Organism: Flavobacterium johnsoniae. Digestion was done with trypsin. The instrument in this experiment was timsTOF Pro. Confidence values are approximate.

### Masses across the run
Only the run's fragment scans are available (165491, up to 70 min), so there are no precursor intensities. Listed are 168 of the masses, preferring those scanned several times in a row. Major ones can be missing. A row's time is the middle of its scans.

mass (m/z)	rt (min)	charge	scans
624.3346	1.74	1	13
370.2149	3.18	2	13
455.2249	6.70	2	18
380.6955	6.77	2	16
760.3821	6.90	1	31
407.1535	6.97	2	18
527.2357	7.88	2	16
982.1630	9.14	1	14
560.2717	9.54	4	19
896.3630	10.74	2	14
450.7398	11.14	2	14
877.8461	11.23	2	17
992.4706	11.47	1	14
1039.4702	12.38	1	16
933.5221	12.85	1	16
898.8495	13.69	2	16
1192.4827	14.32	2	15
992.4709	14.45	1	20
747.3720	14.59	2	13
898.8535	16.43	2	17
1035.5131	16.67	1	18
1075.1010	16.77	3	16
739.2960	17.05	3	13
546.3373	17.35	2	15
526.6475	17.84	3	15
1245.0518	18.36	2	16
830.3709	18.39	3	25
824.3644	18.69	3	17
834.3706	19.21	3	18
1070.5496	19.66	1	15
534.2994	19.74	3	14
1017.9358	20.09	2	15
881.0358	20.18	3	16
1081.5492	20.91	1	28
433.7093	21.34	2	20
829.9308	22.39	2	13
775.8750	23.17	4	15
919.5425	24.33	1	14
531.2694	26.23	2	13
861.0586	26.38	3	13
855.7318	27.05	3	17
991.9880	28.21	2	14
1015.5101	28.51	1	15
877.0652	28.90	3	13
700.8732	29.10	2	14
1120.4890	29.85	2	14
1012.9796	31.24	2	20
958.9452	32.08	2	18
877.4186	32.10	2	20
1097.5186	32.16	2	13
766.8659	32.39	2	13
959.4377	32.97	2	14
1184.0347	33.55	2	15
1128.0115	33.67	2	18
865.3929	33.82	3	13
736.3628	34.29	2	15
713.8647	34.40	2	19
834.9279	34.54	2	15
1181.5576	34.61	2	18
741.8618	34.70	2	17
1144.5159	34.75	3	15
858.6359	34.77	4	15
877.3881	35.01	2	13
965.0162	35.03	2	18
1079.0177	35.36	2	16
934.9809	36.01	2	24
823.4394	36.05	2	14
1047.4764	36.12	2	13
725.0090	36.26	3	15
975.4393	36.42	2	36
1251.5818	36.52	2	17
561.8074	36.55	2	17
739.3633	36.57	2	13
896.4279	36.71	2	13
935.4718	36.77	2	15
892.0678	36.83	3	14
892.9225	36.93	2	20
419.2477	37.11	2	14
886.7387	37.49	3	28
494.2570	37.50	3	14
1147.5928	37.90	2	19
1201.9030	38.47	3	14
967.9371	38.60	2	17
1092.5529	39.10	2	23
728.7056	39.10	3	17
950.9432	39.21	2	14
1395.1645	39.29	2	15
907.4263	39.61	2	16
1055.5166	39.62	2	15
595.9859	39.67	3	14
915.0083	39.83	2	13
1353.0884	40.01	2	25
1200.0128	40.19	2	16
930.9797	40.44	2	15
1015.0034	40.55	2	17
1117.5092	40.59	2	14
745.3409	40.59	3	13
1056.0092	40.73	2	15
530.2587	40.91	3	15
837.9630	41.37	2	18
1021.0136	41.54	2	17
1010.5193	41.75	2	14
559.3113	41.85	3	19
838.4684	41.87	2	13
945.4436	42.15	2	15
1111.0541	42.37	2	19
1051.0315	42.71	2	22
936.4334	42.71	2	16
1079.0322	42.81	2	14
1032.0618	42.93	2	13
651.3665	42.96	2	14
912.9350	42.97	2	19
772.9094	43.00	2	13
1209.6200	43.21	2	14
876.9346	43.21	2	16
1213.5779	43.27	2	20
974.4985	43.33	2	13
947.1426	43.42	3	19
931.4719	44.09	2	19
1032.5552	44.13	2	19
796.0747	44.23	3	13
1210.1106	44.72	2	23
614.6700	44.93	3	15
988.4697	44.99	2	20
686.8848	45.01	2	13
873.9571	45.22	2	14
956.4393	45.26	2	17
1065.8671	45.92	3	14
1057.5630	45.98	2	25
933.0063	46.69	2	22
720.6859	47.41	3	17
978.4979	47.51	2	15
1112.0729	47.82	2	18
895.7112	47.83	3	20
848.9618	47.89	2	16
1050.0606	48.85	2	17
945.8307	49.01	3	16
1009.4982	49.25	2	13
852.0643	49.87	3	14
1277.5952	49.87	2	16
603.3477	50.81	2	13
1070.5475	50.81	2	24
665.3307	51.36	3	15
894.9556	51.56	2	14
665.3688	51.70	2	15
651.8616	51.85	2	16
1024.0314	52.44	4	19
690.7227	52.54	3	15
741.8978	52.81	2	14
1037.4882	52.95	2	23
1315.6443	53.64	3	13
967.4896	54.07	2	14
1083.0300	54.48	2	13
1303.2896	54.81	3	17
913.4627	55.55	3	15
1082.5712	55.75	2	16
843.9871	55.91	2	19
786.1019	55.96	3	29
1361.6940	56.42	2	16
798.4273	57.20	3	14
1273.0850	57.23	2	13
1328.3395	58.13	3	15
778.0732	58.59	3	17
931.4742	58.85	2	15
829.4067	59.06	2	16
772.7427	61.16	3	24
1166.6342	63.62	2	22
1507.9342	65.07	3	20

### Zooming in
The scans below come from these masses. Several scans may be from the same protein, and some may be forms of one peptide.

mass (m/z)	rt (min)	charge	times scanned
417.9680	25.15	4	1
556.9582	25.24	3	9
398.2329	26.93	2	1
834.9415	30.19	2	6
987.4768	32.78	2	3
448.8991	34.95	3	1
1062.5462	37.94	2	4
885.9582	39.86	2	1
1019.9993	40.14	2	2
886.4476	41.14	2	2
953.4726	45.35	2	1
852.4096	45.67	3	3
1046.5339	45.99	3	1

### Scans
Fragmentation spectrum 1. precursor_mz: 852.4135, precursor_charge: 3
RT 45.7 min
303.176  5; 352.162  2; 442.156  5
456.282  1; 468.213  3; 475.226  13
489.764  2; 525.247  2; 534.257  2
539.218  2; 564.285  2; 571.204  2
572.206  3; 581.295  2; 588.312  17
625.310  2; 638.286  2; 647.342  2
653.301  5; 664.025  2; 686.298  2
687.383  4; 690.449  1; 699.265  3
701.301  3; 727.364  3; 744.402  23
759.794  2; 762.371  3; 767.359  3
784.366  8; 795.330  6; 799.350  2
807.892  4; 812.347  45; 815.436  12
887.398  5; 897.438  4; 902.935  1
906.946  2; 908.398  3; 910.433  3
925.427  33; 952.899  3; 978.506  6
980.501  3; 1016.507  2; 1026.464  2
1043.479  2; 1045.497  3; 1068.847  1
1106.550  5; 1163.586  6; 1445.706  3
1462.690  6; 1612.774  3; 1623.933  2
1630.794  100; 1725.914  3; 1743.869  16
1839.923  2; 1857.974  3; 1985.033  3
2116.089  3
Candidate peptides:
  DYYEQLLPAGGNAGQYAGVLGDQR (firm)
Peak identities:
303.176  5 [y2]; 352.162  2 [n/a]; 442.156  5 [b3]
456.282  1 [n/a]; 468.213  3 [n/a]; 475.226  13 [y4]
489.764  2 [n/a]; 525.247  2 [n/a]; 534.257  2 [internal-YEQL]
539.218  2 [n/a]; 564.285  2 [n/a]; 571.204  2 [b4]
572.206  3 [n/a]; 581.295  2 [n/a]; 588.312  17 [y5]
625.310  2 [n/a]; 638.286  2 [n/a]; 647.342  2 [n/a]
653.301  5 [n/a]; 664.025  2 [n/a]; 686.298  2 [n/a]
687.383  4 [y6]; 690.449  1 [n/a]; 699.265  3 [b5]
701.301  3 [n/a]; 727.364  3 [y7-NH3]; 744.402  23 [y7]
759.794  2 [n/a]; 762.371  3 [n/a]; 767.359  3 [y16^2]
784.366  8 [n/a]; 795.330  6 [b6-NH3]; 799.350  2 [n/a]
807.892  4 [n/a]; 812.347  45 [b6]; 815.436  12 [y8]
887.398  5 [n/a]; 897.438  4 [a7]; 902.935  1 [n/a]
906.946  2 [n/a]; 908.398  3 [b7-NH3]; 910.433  3 [n/a]
925.427  33 [b7]; 952.899  3 [n/a]; 978.506  6 [y9]
980.501  3 [n/a]; 1016.507  2 [n/a]; 1026.464  2 [n/a]
1043.479  2 [n/a]; 1045.497  3 [n/a]; 1068.847  1 [n/a]
1106.550  5 [y10]; 1163.586  6 [y11]; 1445.706  3 [n/a]
1462.690  6 [y15]; 1612.774  3 [y17-H2O]; 1623.933  2 [n/a]
1630.794  100 [y17]; 1725.914  3 [n/a]; 1743.869  16 [y18]
1839.923  2 [y19-NH3]; 1857.974  3 [n/a]; 1985.033  3 [y20]
2116.089  3 [n/a]

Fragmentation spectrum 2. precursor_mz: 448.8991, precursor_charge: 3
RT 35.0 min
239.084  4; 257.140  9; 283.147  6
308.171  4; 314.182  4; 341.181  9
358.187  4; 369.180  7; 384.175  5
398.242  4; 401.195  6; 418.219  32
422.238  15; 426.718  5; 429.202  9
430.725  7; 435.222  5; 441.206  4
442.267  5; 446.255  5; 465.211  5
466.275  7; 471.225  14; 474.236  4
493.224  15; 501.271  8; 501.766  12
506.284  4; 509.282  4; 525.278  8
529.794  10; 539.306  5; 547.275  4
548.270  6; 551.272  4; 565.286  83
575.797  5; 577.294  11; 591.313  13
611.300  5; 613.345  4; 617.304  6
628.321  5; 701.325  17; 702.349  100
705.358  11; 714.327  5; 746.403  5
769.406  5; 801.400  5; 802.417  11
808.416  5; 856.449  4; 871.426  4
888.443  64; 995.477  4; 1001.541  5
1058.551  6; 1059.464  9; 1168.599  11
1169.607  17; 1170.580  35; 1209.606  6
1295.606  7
Candidate peptides:
  ASQGLSVHFWGR (firm)
Peak identities:
239.084  4 [n/a]; 257.140  9 [n/a]; 283.147  6 [y4^2]
308.171  4 [n/a]; 314.182  4 [n/a]; 341.181  9 [n/a]
358.187  4 [n/a]; 369.180  7 [n/a]; 384.175  5 [n/a]
398.242  4 [n/a]; 401.195  6 [y3-NH3]; 418.219  32 [y3]
422.238  15 [n/a]; 426.718  5 [n/a]; 429.202  9 [n/a]
430.725  7 [n/a]; 435.222  5 [n/a]; 441.206  4 [n/a]
442.267  5 [n/a]; 446.255  5 [n/a]; 465.211  5 [n/a]
466.275  7 [n/a]; 471.225  14 [n/a]; 474.236  4 [n/a]
493.224  15 [n/a]; 501.271  8 [y8^2]; 501.766  12 [n/a]
506.284  4 [n/a]; 509.282  4 [n/a]; 525.278  8 [n/a]
529.794  10 [n/a]; 539.306  5 [n/a]; 547.275  4 [y4-H2O]
548.270  6 [y4-NH3]; 551.272  4 [n/a]; 565.286  83 [y4]
575.797  5 [n/a]; 577.294  11 [n/a]; 591.313  13 [n/a]
611.300  5 [n/a]; 613.345  4 [n/a]; 617.304  6 [n/a]
628.321  5 [y11-H2O^2]; 701.325  17 [n/a]; 702.349  100 [y5]
705.358  11 [n/a]; 714.327  5 [n/a]; 746.403  5 [n/a]
769.406  5 [n/a]; 801.400  5 [y6]; 802.417  11 [n/a]
808.416  5 [n/a]; 856.449  4 [n/a]; 871.426  4 [y7-NH3]
888.443  64 [y7]; 995.477  4 [n/a]; 1001.541  5 [y8]
1058.551  6 [y9]; 1059.464  9 [n/a]; 1168.599  11 [y10-H2O]
1169.607  17 [y10-NH3]; 1170.580  35 [b11]; 1209.606  6 [n/a]
1295.606  7 [n/a]

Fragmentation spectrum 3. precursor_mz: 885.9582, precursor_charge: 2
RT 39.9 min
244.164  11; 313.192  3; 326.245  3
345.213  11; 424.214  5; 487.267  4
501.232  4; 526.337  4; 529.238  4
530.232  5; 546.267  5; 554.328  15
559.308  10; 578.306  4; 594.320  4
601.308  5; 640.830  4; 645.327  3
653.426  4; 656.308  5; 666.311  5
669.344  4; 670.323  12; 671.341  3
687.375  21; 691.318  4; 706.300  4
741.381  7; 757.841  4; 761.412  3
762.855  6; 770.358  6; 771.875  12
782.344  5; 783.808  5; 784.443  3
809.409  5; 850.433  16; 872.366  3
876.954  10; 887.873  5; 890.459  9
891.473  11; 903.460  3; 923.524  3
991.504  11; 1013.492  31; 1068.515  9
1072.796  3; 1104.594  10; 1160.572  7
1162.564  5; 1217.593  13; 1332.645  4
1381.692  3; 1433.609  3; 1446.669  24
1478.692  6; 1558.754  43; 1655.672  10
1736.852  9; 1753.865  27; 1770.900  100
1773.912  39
Candidate peptides:
  LVLNNGFYYQDVTPK (firm)
Peak identities:
244.164  11 [y2]; 313.192  3 [n/a]; 326.245  3 [b3]
345.213  11 [y3]; 424.214  5 [n/a]; 487.267  4 [n/a]
501.232  4 [n/a]; 526.337  4 [a5]; 529.238  4 [n/a]
530.232  5 [n/a]; 546.267  5 [n/a]; 554.328  15 [b5]
559.308  10 [y5]; 578.306  4 [n/a]; 594.320  4 [b6-NH3]
601.308  5 [n/a]; 640.830  4 [n/a]; 645.327  3 [n/a]
653.426  4 [n/a]; 656.308  5 [n/a]; 666.311  5 [y11^2]
669.344  4 [y6-H2O]; 670.323  12 [n/a]; 671.341  3 [n/a]
687.375  21 [y6]; 691.318  4 [n/a]; 706.300  4 [n/a]
741.381  7 [b7-NH3]; 757.841  4 [n/a]; 761.412  3 [n/a]
762.855  6 [n/a]; 770.358  6 [n/a]; 771.875  12 [n/a]
782.344  5 [n/a]; 783.808  5 [n/a]; 784.443  3 [n/a]
809.409  5 [n/a]; 850.433  16 [y7]; 872.366  3 [n/a]
876.954  10 [p-H2O^2]; 887.873  5 [n/a]; 890.459  9 [n/a]
891.473  11 [n/a]; 903.460  3 [b8-H2O]; 923.524  3 [n/a]
991.504  11 [n/a]; 1013.492  31 [y8]; 1068.515  9 [n/a]
1072.796  3 [n/a]; 1104.594  10 [n/a]; 1160.572  7 [y9]
1162.564  5 [n/a]; 1217.593  13 [y10]; 1332.645  4 [n/a]
1381.692  3 [n/a]; 1433.609  3 [n/a]; 1446.669  24 [n/a]
1478.692  6 [n/a]; 1558.754  43 [y13]; 1655.672  10 [n/a]
1736.852  9 [n/a]; 1753.865  27 [n/a]; 1770.900  100 [p]
1773.912  39 [n/a]

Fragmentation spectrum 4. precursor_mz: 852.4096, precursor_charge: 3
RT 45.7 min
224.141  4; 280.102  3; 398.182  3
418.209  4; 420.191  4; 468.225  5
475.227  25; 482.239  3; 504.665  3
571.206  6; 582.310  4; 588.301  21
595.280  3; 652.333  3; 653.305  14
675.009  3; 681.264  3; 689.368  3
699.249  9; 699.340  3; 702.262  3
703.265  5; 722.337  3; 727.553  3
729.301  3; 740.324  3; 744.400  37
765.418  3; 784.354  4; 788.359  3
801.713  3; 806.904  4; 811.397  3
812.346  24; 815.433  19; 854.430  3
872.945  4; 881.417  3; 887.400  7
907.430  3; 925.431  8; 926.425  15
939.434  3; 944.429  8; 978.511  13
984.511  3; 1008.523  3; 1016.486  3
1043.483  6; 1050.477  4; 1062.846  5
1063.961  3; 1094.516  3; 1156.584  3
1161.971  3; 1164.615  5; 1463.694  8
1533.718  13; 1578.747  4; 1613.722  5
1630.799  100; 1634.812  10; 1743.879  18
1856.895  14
The same precursor as scan 1 and at about the same time. Recurring here: that scan's b7, y4, y5, y7, y8, y9, y17 and y18.
Candidate peptides:
  DYYEQLLPAGGNAGQYAGVLGDQR (good)
Peak identities:
224.141  4 [n/a]; 280.102  3 [n/a]; 398.182  3 [n/a]
418.209  4 [y3]; 420.191  4 [internal-AGQY]; 468.225  5 [n/a]
475.227  25 [y4]; 482.239  3 [n/a]; 504.665  3 [n/a]
571.206  6 [b4]; 582.310  4 [n/a]; 588.301  21 [y5]
595.280  3 [n/a]; 652.333  3 [n/a]; 653.305  14 [n/a]
675.009  3 [n/a]; 681.264  3 [b5-H2O]; 689.368  3 [n/a]
699.249  9 [b5]; 699.340  3 [n/a]; 702.262  3 [n/a]
703.265  5 [n/a]; 722.337  3 [n/a]; 727.553  3 [n/a]
729.301  3 [n/a]; 740.324  3 [n/a]; 744.400  37 [y7]
765.418  3 [n/a]; 784.354  4 [a6]; 788.359  3 [n/a]
801.713  3 [n/a]; 806.904  4 [y17-H2O^2]; 811.397  3 [n/a]
812.346  24 [b6]; 815.433  19 [y8]; 854.430  3 [n/a]
872.945  4 [n/a]; 881.417  3 [n/a]; 887.400  7 [n/a]
907.430  3 [b7-H2O]; 925.431  8 [b7]; 926.425  15 [n/a]
939.434  3 [n/a]; 944.429  8 [n/a]; 978.511  13 [y9]
984.511  3 [y20-NH3^2]; 1008.523  3 [n/a]; 1016.486  3 [n/a]
1043.483  6 [n/a]; 1050.477  4 [n/a]; 1062.846  5 [n/a]
1063.961  3 [n/a]; 1094.516  3 [n/a]; 1156.584  3 [n/a]
1161.971  3 [n/a]; 1164.615  5 [n/a]; 1463.694  8 [n/a]
1533.718  13 [y16]; 1578.747  4 [n/a]; 1613.722  5 [n/a]
1630.799  100 [y17]; 1634.812  10 [n/a]; 1743.879  18 [y18]
1856.895  14 [n/a]

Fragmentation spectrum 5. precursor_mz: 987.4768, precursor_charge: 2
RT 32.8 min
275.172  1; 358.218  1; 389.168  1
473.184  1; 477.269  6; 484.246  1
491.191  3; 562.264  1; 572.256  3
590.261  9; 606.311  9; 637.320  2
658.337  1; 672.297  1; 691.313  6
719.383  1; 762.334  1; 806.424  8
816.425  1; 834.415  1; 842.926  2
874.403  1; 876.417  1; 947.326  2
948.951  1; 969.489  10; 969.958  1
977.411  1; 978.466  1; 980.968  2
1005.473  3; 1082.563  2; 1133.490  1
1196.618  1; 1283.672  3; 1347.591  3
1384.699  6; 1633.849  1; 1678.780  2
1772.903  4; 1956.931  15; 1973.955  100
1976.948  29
Candidate peptides:
  MASSNVTSNIYSIETTQK (firm)
Peak identities:
275.172  1 [y2]; 358.218  1 [n/a]; 389.168  1 [n/a]
473.184  1 [b5-H2O]; 477.269  6 [y4]; 484.246  1 [n/a]
491.191  3 [b5]; 562.264  1 [a6]; 572.256  3 [b6-H2O]
590.261  9 [b6]; 606.311  9 [y5]; 637.320  2 [n/a]
658.337  1 [n/a]; 672.297  1 [n/a]; 691.313  6 [b7]
719.383  1 [y6]; 762.334  1 [n/a]; 806.424  8 [y7]
816.425  1 [n/a]; 834.415  1 [y15-NH3^2]; 842.926  2 [y15^2]
874.403  1 [n/a]; 876.417  1 [n/a]; 947.326  2 [n/a]
948.951  1 [n/a]; 969.489  10 [y8]; 969.958  1 [n/a]
977.411  1 [n/a]; 978.466  1 [p-H2O^2]; 980.968  2 [n/a]
1005.473  3 [b10]; 1082.563  2 [y9]; 1133.490  1 [n/a]
1196.618  1 [y10]; 1283.672  3 [n/a]; 1347.591  3 [n/a]
1384.699  6 [y12]; 1633.849  1 [n/a]; 1678.780  2 [n/a]
1772.903  4 [n/a]; 1956.931  15 [n/a]; 1973.955  100 [p]
1976.948  29 [n/a]

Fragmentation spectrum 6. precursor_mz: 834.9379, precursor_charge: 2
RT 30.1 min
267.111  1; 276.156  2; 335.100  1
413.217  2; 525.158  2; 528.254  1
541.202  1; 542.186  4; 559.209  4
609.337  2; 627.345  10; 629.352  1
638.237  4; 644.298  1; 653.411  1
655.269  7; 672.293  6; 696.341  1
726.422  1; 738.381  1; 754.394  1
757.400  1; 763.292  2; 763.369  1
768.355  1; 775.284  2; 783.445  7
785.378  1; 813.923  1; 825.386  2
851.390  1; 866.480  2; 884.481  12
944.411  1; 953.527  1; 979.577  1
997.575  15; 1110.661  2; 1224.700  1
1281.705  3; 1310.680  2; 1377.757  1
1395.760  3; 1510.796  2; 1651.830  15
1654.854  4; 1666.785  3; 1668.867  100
Candidate peptides:
  SGENGNILTGVTIHEK (firm)
Peak identities:
267.111  1 [n/a]; 276.156  2 [y2]; 335.100  1 [n/a]
413.217  2 [y3]; 525.158  2 [n/a]; 528.254  1 [n/a]
541.202  1 [b6-H2O]; 542.186  4 [b6-NH3]; 559.209  4 [b6]
609.337  2 [y5-H2O]; 627.345  10 [y5]; 629.352  1 [n/a]
638.237  4 [n/a]; 644.298  1 [a7]; 653.411  1 [n/a]
655.269  7 [b7-NH3]; 672.293  6 [b7]; 696.341  1 [n/a]
726.422  1 [y6]; 738.381  1 [n/a]; 754.394  1 [y14-NH3^2]
757.400  1 [n/a]; 763.292  2 [n/a]; 763.369  1 [n/a]
768.355  1 [b8-NH3]; 775.284  2 [n/a]; 783.445  7 [y7]
785.378  1 [b8]; 813.923  1 [n/a]; 825.386  2 [n/a]
851.390  1 [n/a]; 866.480  2 [y8-H2O]; 884.481  12 [y8]
944.411  1 [n/a]; 953.527  1 [n/a]; 979.577  1 [n/a]
997.575  15 [y9]; 1110.661  2 [y10]; 1224.700  1 [y11]
1281.705  3 [y12]; 1310.680  2 [n/a]; 1377.757  1 [y13-H2O]
1395.760  3 [y13]; 1510.796  2 [n/a]; 1651.830  15 [n/a]
1654.854  4 [n/a]; 1666.785  3 [n/a]; 1668.867  100 [p]

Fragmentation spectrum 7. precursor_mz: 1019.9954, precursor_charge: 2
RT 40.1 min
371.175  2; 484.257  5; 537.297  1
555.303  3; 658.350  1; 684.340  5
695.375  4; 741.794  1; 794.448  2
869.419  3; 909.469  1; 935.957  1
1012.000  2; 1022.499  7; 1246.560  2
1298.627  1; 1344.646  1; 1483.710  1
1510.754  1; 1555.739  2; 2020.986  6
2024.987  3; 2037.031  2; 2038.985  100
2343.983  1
Candidate peptides:
  PAMAIAEGQFNDVGTYNIK (firm)
Peak identities:
371.175  2 [b4]; 484.257  5 [b5]; 537.297  1 [y4]
555.303  3 [b6]; 658.350  1 [n/a]; 684.340  5 [b7]
695.375  4 [y6]; 741.794  1 [n/a]; 794.448  2 [y7]
869.419  3 [b9]; 909.469  1 [y8]; 935.957  1 [y17^2]
1012.000  2 [n/a]; 1022.499  7 [n/a]; 1246.560  2 [n/a]
1298.627  1 [y11]; 1344.646  1 [b13]; 1483.710  1 [n/a]
1510.754  1 [n/a]; 1555.739  2 [y14]; 2020.986  6 [n/a]
2024.987  3 [n/a]; 2037.031  2 [n/a]; 2038.985  100 [p]
2343.983  1 [n/a]

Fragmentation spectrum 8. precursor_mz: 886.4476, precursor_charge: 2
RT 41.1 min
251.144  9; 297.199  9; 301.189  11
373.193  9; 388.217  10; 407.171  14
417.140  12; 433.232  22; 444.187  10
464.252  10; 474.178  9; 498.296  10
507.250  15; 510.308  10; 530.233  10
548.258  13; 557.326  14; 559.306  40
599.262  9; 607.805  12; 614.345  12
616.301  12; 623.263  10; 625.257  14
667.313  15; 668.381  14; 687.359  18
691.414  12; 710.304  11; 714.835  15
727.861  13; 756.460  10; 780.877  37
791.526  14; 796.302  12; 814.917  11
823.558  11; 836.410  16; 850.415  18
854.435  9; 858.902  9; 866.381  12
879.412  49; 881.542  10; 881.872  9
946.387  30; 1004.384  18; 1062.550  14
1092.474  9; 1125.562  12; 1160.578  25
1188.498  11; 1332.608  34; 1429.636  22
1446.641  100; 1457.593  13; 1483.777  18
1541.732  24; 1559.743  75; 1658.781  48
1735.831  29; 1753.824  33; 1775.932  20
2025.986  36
Against scan 3, the neutral mass is about 0.98 Da heavier. Shared peaks include scan 3's y5, y6, y7 and y9. Shifted by that mass: scan 3's y13 to 1559.743.
Candidate peptides:
  LVLNN[Deamidated]GFYYQDVTPK (good)
Peak identities:
251.144  9 [n/a]; 297.199  9 [n/a]; 301.189  11 [n/a]
373.193  9 [n/a]; 388.217  10 [n/a]; 407.171  14 [n/a]
417.140  12 [n/a]; 433.232  22 [n/a]; 444.187  10 [n/a]
464.252  10 [n/a]; 474.178  9 [n/a]; 498.296  10 [n/a]
507.250  15 [y8^2]; 510.308  10 [n/a]; 530.233  10 [n/a]
548.258  13 [n/a]; 557.326  14 [n/a]; 559.306  40 [y5]
599.262  9 [n/a]; 607.805  12 [n/a]; 614.345  12 [n/a]
616.301  12 [n/a]; 623.263  10 [n/a]; 625.257  14 [n/a]
667.313  15 [n/a]; 668.381  14 [n/a]; 687.359  18 [y6]
691.414  12 [n/a]; 710.304  11 [n/a]; 714.835  15 [y12-H2O^2]
727.861  13 [n/a]; 756.460  10 [n/a]; 780.877  37 [n/a]
791.526  14 [n/a]; 796.302  12 [n/a]; 814.917  11 [n/a]
823.558  11 [n/a]; 836.410  16 [n/a]; 850.415  18 [y7]
854.435  9 [n/a]; 858.902  9 [n/a]; 866.381  12 [n/a]
879.412  49 [n/a]; 881.542  10 [n/a]; 881.872  9 [n/a]
946.387  30 [n/a]; 1004.384  18 [n/a]; 1062.550  14 [n/a]
1092.474  9 [n/a]; 1125.562  12 [n/a]; 1160.578  25 [y9]
1188.498  11 [n/a]; 1332.608  34 [y11]; 1429.636  22 [y12-NH3]
1446.641  100 [y12]; 1457.593  13 [n/a]; 1483.777  18 [n/a]
1541.732  24 [y13-H2O]; 1559.743  75 [y13]; 1658.781  48 [y14]
1735.831  29 [n/a]; 1753.824  33 [n/a]; 1775.932  20 [n/a]
2025.986  36 [n/a]

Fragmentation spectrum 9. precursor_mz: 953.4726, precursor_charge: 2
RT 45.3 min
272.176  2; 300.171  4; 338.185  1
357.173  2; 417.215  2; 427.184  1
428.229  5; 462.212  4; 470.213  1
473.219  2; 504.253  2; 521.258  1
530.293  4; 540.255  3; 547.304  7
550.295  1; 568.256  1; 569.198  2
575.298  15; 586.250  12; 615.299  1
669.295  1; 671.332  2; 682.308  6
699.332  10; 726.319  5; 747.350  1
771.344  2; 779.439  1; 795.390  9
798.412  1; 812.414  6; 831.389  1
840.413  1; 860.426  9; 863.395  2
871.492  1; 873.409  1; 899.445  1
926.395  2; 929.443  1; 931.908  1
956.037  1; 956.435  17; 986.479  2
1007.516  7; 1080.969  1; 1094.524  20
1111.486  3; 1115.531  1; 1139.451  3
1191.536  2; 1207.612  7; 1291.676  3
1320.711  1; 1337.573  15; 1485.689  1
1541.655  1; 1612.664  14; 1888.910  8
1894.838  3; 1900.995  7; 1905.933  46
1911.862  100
Candidate peptides:
  NLDNEIISFSENINQR (good)
Peak identities:
272.176  2 [n/a]; 300.171  4 [n/a]; 338.185  1 [n/a]
357.173  2 [n/a]; 417.215  2 [y3]; 427.184  1 [n/a]
428.229  5 [n/a]; 462.212  4 [n/a]; 470.213  1 [n/a]
473.219  2 [n/a]; 504.253  2 [y8^2]; 521.258  1 [n/a]
530.293  4 [n/a]; 540.255  3 [n/a]; 547.304  7 [n/a]
550.295  1 [n/a]; 568.256  1 [n/a]; 569.198  2 [n/a]
575.298  15 [n/a]; 586.250  12 [b5]; 615.299  1 [n/a]
669.295  1 [n/a]; 671.332  2 [n/a]; 682.308  6 [b6-NH3]
699.332  10 [b6]; 726.319  5 [n/a]; 747.350  1 [n/a]
771.344  2 [n/a]; 779.439  1 [n/a]; 795.390  9 [b7-NH3]
798.412  1 [n/a]; 812.414  6 [b7]; 831.389  1 [y14-NH3^2]
840.413  1 [n/a]; 860.426  9 [y7]; 863.395  2 [n/a]
871.492  1 [n/a]; 873.409  1 [n/a]; 899.445  1 [b8]
926.395  2 [n/a]; 929.443  1 [n/a]; 931.908  1 [n/a]
956.037  1 [n/a]; 956.435  17 [n/a]; 986.479  2 [n/a]
1007.516  7 [n/a]; 1080.969  1 [n/a]; 1094.524  20 [y9]
1111.486  3 [n/a]; 1115.531  1 [b10-H2O]; 1139.451  3 [n/a]
1191.536  2 [n/a]; 1207.612  7 [y10]; 1291.676  3 [n/a]
1320.711  1 [y11]; 1337.573  15 [n/a]; 1485.689  1 [n/a]
1541.655  1 [n/a]; 1612.664  14 [n/a]; 1888.910  8 [n/a]
1894.838  3 [n/a]; 1900.995  7 [n/a]; 1905.933  46 [p]
1911.862  100 [n/a]

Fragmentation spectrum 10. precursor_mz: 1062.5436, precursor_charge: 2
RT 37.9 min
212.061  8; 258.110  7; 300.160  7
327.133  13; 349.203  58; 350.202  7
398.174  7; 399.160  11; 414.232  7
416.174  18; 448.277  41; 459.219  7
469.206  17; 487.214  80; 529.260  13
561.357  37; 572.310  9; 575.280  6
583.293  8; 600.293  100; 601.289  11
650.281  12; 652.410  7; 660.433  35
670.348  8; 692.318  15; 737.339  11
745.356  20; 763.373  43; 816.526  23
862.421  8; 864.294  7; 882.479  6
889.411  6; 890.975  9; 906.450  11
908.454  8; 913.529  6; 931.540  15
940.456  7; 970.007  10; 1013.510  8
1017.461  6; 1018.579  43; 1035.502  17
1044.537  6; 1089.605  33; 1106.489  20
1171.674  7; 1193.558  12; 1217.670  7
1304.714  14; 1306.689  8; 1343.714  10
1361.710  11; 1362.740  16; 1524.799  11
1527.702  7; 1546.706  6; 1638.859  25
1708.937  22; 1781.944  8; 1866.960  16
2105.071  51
Candidate peptides: no peptide assigned
A peptide near this m/z would explain some peaks: DAASAAIYGSQASNGVVLVTTK (2+, m/z 1062.06): 258.110 [b3] | 448.277 [y4] | 487.214 [b6] | 561.357 [y5] | 660.433 [y6]

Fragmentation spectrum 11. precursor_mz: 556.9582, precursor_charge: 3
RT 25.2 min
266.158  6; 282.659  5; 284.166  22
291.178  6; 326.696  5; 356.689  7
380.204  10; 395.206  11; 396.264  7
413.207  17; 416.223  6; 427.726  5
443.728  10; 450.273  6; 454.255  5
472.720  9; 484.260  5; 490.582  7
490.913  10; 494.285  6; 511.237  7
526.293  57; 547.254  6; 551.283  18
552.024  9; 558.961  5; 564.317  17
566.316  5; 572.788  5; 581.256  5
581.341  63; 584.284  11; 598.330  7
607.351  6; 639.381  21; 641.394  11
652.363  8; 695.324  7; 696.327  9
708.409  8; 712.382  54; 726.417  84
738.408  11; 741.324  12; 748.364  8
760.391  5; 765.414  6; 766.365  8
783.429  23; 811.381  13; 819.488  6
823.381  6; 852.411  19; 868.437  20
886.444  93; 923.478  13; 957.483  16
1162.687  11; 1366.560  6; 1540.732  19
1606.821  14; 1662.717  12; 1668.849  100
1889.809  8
The same neutral mass as scan 6, at another charge, but 5 min earlier. Recurring here: scan 6's y3, y6 and y7.
Candidate peptides:
  SGENGNILTGVTIHEK (good)
Peak identities:
266.158  6 [n/a]; 282.659  5 [n/a]; 284.166  22 [n/a]
291.178  6 [n/a]; 326.696  5 [n/a]; 356.689  7 [n/a]
380.204  10 [n/a]; 395.206  11 [y3-H2O]; 396.264  7 [n/a]
413.207  17 [y3]; 416.223  6 [n/a]; 427.726  5 [n/a]
443.728  10 [n/a]; 450.273  6 [n/a]; 454.255  5 [n/a]
472.720  9 [n/a]; 484.260  5 [n/a]; 490.582  7 [n/a]
490.913  10 [n/a]; 494.285  6 [n/a]; 511.237  7 [n/a]
526.293  57 [y4]; 547.254  6 [n/a]; 551.283  18 [p-NH3^3]
552.024  9 [n/a]; 558.961  5 [n/a]; 564.317  17 [n/a]
566.316  5 [n/a]; 572.788  5 [n/a]; 581.256  5 [n/a]
581.341  63 [n/a]; 584.284  11 [n/a]; 598.330  7 [n/a]
607.351  6 [n/a]; 639.381  21 [n/a]; 641.394  11 [n/a]
652.363  8 [n/a]; 695.324  7 [n/a]; 696.327  9 [n/a]
708.409  8 [y6-H2O]; 712.382  54 [n/a]; 726.417  84 [y6]
738.408  11 [n/a]; 741.324  12 [n/a]; 748.364  8 [n/a]
760.391  5 [n/a]; 765.414  6 [y7-H2O]; 766.365  8 [n/a]
783.429  23 [y7]; 811.381  13 [n/a]; 819.488  6 [n/a]
823.381  6 [n/a]; 852.411  19 [n/a]; 868.437  20 [n/a]
886.444  93 [b9]; 923.478  13 [n/a]; 957.483  16 [n/a]
1162.687  11 [n/a]; 1366.560  6 [n/a]; 1540.732  19 [n/a]
1606.821  14 [n/a]; 1662.717  12 [n/a]; 1668.849  100 [p]
1889.809  8 [n/a]

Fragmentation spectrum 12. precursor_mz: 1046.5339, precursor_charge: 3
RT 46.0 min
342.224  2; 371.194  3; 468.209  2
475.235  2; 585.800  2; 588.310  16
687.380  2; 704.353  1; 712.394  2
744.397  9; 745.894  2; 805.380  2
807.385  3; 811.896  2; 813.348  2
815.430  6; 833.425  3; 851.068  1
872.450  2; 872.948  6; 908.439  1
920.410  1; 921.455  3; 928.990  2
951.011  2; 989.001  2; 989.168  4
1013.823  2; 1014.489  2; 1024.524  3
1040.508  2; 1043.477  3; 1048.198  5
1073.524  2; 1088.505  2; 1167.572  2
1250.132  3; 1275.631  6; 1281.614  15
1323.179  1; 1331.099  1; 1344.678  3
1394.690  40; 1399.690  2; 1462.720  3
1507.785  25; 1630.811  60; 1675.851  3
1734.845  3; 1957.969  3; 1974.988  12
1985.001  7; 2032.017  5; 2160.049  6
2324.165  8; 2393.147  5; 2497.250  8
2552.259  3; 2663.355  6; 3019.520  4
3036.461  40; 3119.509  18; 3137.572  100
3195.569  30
Against scan 1, this peptide measures about 582.36 Da heavier. The peaks in common include that scan's y4, y5, y6, y7, y8, y15, y17 and y20. Shifted by that mass: scan 1's b3 to 1024.524 (b8 here), b5 to 1281.614 (b10 here), b6 to 1394.690 (b11 here), b7 to 1507.785 (b12 here).
Candidate peptides:
  NLLNKDYYEQLLPAGGNAGQYAGVLGDQR (firm)
Peak identities:
342.224  2 [n/a]; 371.194  3 [internal-EQL]; 468.209  2 [n/a]
475.235  2 [y4]; 585.800  2 [n/a]; 588.310  16 [y5]
687.380  2 [y6]; 704.353  1 [n/a]; 712.394  2 [n/a]
744.397  9 [y7]; 745.894  2 [b12-NH3^2]; 805.380  2 [n/a]
807.385  3 [y17-NH3^2]; 811.896  2 [n/a]; 813.348  2 [n/a]
815.430  6 [y8]; 833.425  3 [n/a]; 851.068  1 [n/a]
872.450  2 [y18^2]; 872.948  6 [n/a]; 908.439  1 [n/a]
920.410  1 [n/a]; 921.455  3 [n/a]; 928.990  2 [y19^2]
951.011  2 [n/a]; 989.001  2 [n/a]; 989.168  4 [n/a]
1013.823  2 [n/a]; 1014.489  2 [n/a]; 1024.524  3 [b8]
1040.508  2 [p-H2O^3]; 1043.477  3 [n/a]; 1048.198  5 [n/a]
1073.524  2 [n/a]; 1088.505  2 [n/a]; 1167.572  2 [n/a]
1250.132  3 [n/a]; 1275.631  6 [b24^2]; 1281.614  15 [b10]
1323.179  1 [b25-H2O^2]; 1331.099  1 [n/a]; 1344.678  3 [n/a]
1394.690  40 [b11]; 1399.690  2 [n/a]; 1462.720  3 [y15]
1507.785  25 [b12]; 1630.811  60 [y17]; 1675.851  3 [b14]
1734.845  3 [n/a]; 1957.969  3 [b18-NH3]; 1974.988  12 [b18]
1985.001  7 [y20]; 2032.017  5 [b19]; 2160.049  6 [b20]
2324.165  8 [n/a]; 2393.147  5 [n/a]; 2497.250  8 [n/a]
2552.259  3 [n/a]; 2663.355  6 [b25]; 3019.520  4 [n/a]
3036.461  40 [n/a]; 3119.509  18 [n/a]; 3137.572  100 [p]
3195.569  30 [n/a]

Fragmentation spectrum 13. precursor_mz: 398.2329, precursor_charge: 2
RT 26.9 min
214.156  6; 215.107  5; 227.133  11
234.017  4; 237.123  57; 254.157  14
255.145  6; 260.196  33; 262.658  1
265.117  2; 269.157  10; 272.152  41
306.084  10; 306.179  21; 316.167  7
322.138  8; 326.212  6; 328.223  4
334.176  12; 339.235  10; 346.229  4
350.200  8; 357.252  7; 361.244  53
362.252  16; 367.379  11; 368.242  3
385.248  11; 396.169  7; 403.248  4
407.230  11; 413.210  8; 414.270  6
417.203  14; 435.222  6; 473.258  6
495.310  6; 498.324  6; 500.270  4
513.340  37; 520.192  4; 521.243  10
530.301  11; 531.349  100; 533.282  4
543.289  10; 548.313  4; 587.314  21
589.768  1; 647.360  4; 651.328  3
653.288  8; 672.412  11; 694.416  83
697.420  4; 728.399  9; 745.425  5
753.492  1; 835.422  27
Candidate peptides:
  TYGITLK (good)
Peak identities:
214.156  6 [n/a]; 215.107  5 [n/a]; 227.133  11 [n/a]
234.017  4 [n/a]; 237.123  57 [a2]; 254.157  14 [n/a]
255.145  6 [n/a]; 260.196  33 [y2]; 262.658  1 [n/a]
265.117  2 [b2]; 269.157  10 [n/a]; 272.152  41 [n/a]
306.084  10 [n/a]; 306.179  21 [n/a]; 316.167  7 [n/a]
322.138  8 [b3]; 326.212  6 [n/a]; 328.223  4 [internal-ITL]
334.176  12 [internal-YGI]; 339.235  10 [n/a]; 346.229  4 [n/a]
350.200  8 [n/a]; 357.252  7 [n/a]; 361.244  53 [y3]
362.252  16 [n/a]; 367.379  11 [n/a]; 368.242  3 [n/a]
385.248  11 [n/a]; 396.169  7 [n/a]; 403.248  4 [n/a]
407.230  11 [a4]; 413.210  8 [n/a]; 414.270  6 [n/a]
417.203  14 [n/a]; 435.222  6 [b4]; 473.258  6 [n/a]
495.310  6 [n/a]; 498.324  6 [n/a]; 500.270  4 [n/a]
513.340  37 [y5-H2O]; 520.192  4 [n/a]; 521.243  10 [n/a]
530.301  11 [n/a]; 531.349  100 [y5]; 533.282  4 [n/a]
543.289  10 [n/a]; 548.313  4 [n/a]; 587.314  21 [n/a]
589.768  1 [n/a]; 647.360  4 [n/a]; 651.328  3 [n/a]
653.288  8 [n/a]; 672.412  11 [n/a]; 694.416  83 [y6]
697.420  4 [n/a]; 728.399  9 [n/a]; 745.425  5 [n/a]
753.492  1 [n/a]; 835.422  27 [n/a]

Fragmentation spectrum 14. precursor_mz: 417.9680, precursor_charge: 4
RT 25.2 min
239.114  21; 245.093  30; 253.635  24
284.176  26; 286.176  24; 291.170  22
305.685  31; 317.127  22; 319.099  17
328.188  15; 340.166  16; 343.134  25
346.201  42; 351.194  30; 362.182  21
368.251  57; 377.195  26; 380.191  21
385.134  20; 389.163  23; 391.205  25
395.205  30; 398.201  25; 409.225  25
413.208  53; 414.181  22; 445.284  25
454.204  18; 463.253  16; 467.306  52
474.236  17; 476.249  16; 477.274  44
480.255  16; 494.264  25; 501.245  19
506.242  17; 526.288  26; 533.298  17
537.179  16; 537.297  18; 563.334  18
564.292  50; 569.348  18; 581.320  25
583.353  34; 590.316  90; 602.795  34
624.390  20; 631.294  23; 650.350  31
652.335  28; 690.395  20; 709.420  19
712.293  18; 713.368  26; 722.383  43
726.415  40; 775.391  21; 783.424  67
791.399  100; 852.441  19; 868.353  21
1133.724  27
Same neutral mass as scan 11, in a different charge state and at about the same time. Shared peaks include scan 11's y3, y4, y6 and y7.
Candidate peptides:
  SGENGNILTGVTIHEK (good)
Peak identities:
239.114  21 [n/a]; 245.093  30 [n/a]; 253.635  24 [n/a]
284.176  26 [n/a]; 286.176  24 [n/a]; 291.170  22 [n/a]
305.685  31 [n/a]; 317.127  22 [n/a]; 319.099  17 [n/a]
328.188  15 [n/a]; 340.166  16 [n/a]; 343.134  25 [n/a]
346.201  42 [n/a]; 351.194  30 [n/a]; 362.182  21 [n/a]
368.251  57 [n/a]; 377.195  26 [n/a]; 380.191  21 [n/a]
385.134  20 [n/a]; 389.163  23 [n/a]; 391.205  25 [n/a]
395.205  30 [y3-H2O]; 398.201  25 [n/a]; 409.225  25 [n/a]
413.208  53 [y3]; 414.181  22 [n/a]; 445.284  25 [n/a]
454.204  18 [n/a]; 463.253  16 [n/a]; 467.306  52 [n/a]
474.236  17 [n/a]; 476.249  16 [n/a]; 477.274  44 [n/a]
480.255  16 [n/a]; 494.264  25 [n/a]; 501.245  19 [n/a]
506.242  17 [n/a]; 526.288  26 [y4]; 533.298  17 [n/a]
537.179  16 [n/a]; 537.297  18 [n/a]; 563.334  18 [n/a]
564.292  50 [n/a]; 569.348  18 [n/a]; 581.320  25 [n/a]
583.353  34 [n/a]; 590.316  90 [n/a]; 602.795  34 [n/a]
624.390  20 [n/a]; 631.294  23 [n/a]; 650.350  31 [n/a]
652.335  28 [n/a]; 690.395  20 [n/a]; 709.420  19 [n/a]
712.293  18 [n/a]; 713.368  26 [n/a]; 722.383  43 [n/a]
726.415  40 [y6]; 775.391  21 [n/a]; 783.424  67 [y7]
791.399  100 [n/a]; 852.441  19 [n/a]; 868.353  21 [n/a]
1133.724  27 [n/a]

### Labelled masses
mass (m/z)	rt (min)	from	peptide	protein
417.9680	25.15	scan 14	SGENGNILTGVTIHEK	Lipopolysaccharide export system permease protein (A0A1M5Q3Q0)
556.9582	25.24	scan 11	SGENGNILTGVTIHEK	Lipopolysaccharide export system permease protein (A0A1M5Q3Q0)
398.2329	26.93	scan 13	TYGITLK	Iron complex outermembrane recepter protein (A0A1M5UDH3)
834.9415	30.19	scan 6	SGENGNILTGVTIHEK	Lipopolysaccharide export system permease protein (A0A1M5Q3Q0)
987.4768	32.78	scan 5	MASSNVTSNIYSIETTQK	Lipopolysaccharide export system permease protein (A0A1M5Q3Q0)
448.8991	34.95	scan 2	ASQGLSVHFWGR	Iron complex outermembrane recepter protein (A0A1M5UDH3)
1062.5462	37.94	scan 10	unknown	-
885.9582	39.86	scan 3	LVLNNGFYYQDVTPK	Lipopolysaccharide export system permease protein (A0A1M5Q3Q0)
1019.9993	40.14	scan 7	PAMAIAEGQFNDVGTYNIK	Lipopolysaccharide export system permease protein (A0A1M5Q3Q0)
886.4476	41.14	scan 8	LVLNN[Deamidated]GFYYQDVTPK	Lipopolysaccharide export system permease protein (A0A1M5Q3Q0)
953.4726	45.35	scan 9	NLDNEIISFSENINQR	Lipopolysaccharide export system permease protein (A0A1M5Q3Q0)
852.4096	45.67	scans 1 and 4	DYYEQLLPAGGNAGQYAGVLGDQR	Iron complex outermembrane recepter protein (A0A1M5UDH3)
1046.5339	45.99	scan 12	NLLNKDYYEQLLPAGGNAGQYAGVLGDQR	Iron complex outermembrane recepter protein (A0A1M5UDH3)

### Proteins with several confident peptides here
- Scans 1, 2, 4, 12 and 13: 4 peptides of Iron complex outermembrane recepter protein (SAMN05444388_113106, A0A1M5UDH3). These scans cover residues 798-845 of its 848 residues.
- Scans 3, 5, 6, 7, 8, 9, 11 and 14: 5 peptides of Lipopolysaccharide export system permease protein (SAMN05444388_106154, A0A1M5Q3Q0). These scans cover residues 141-159, 164-179, 208-222, 281-296 and 336-353 of its 486 residues.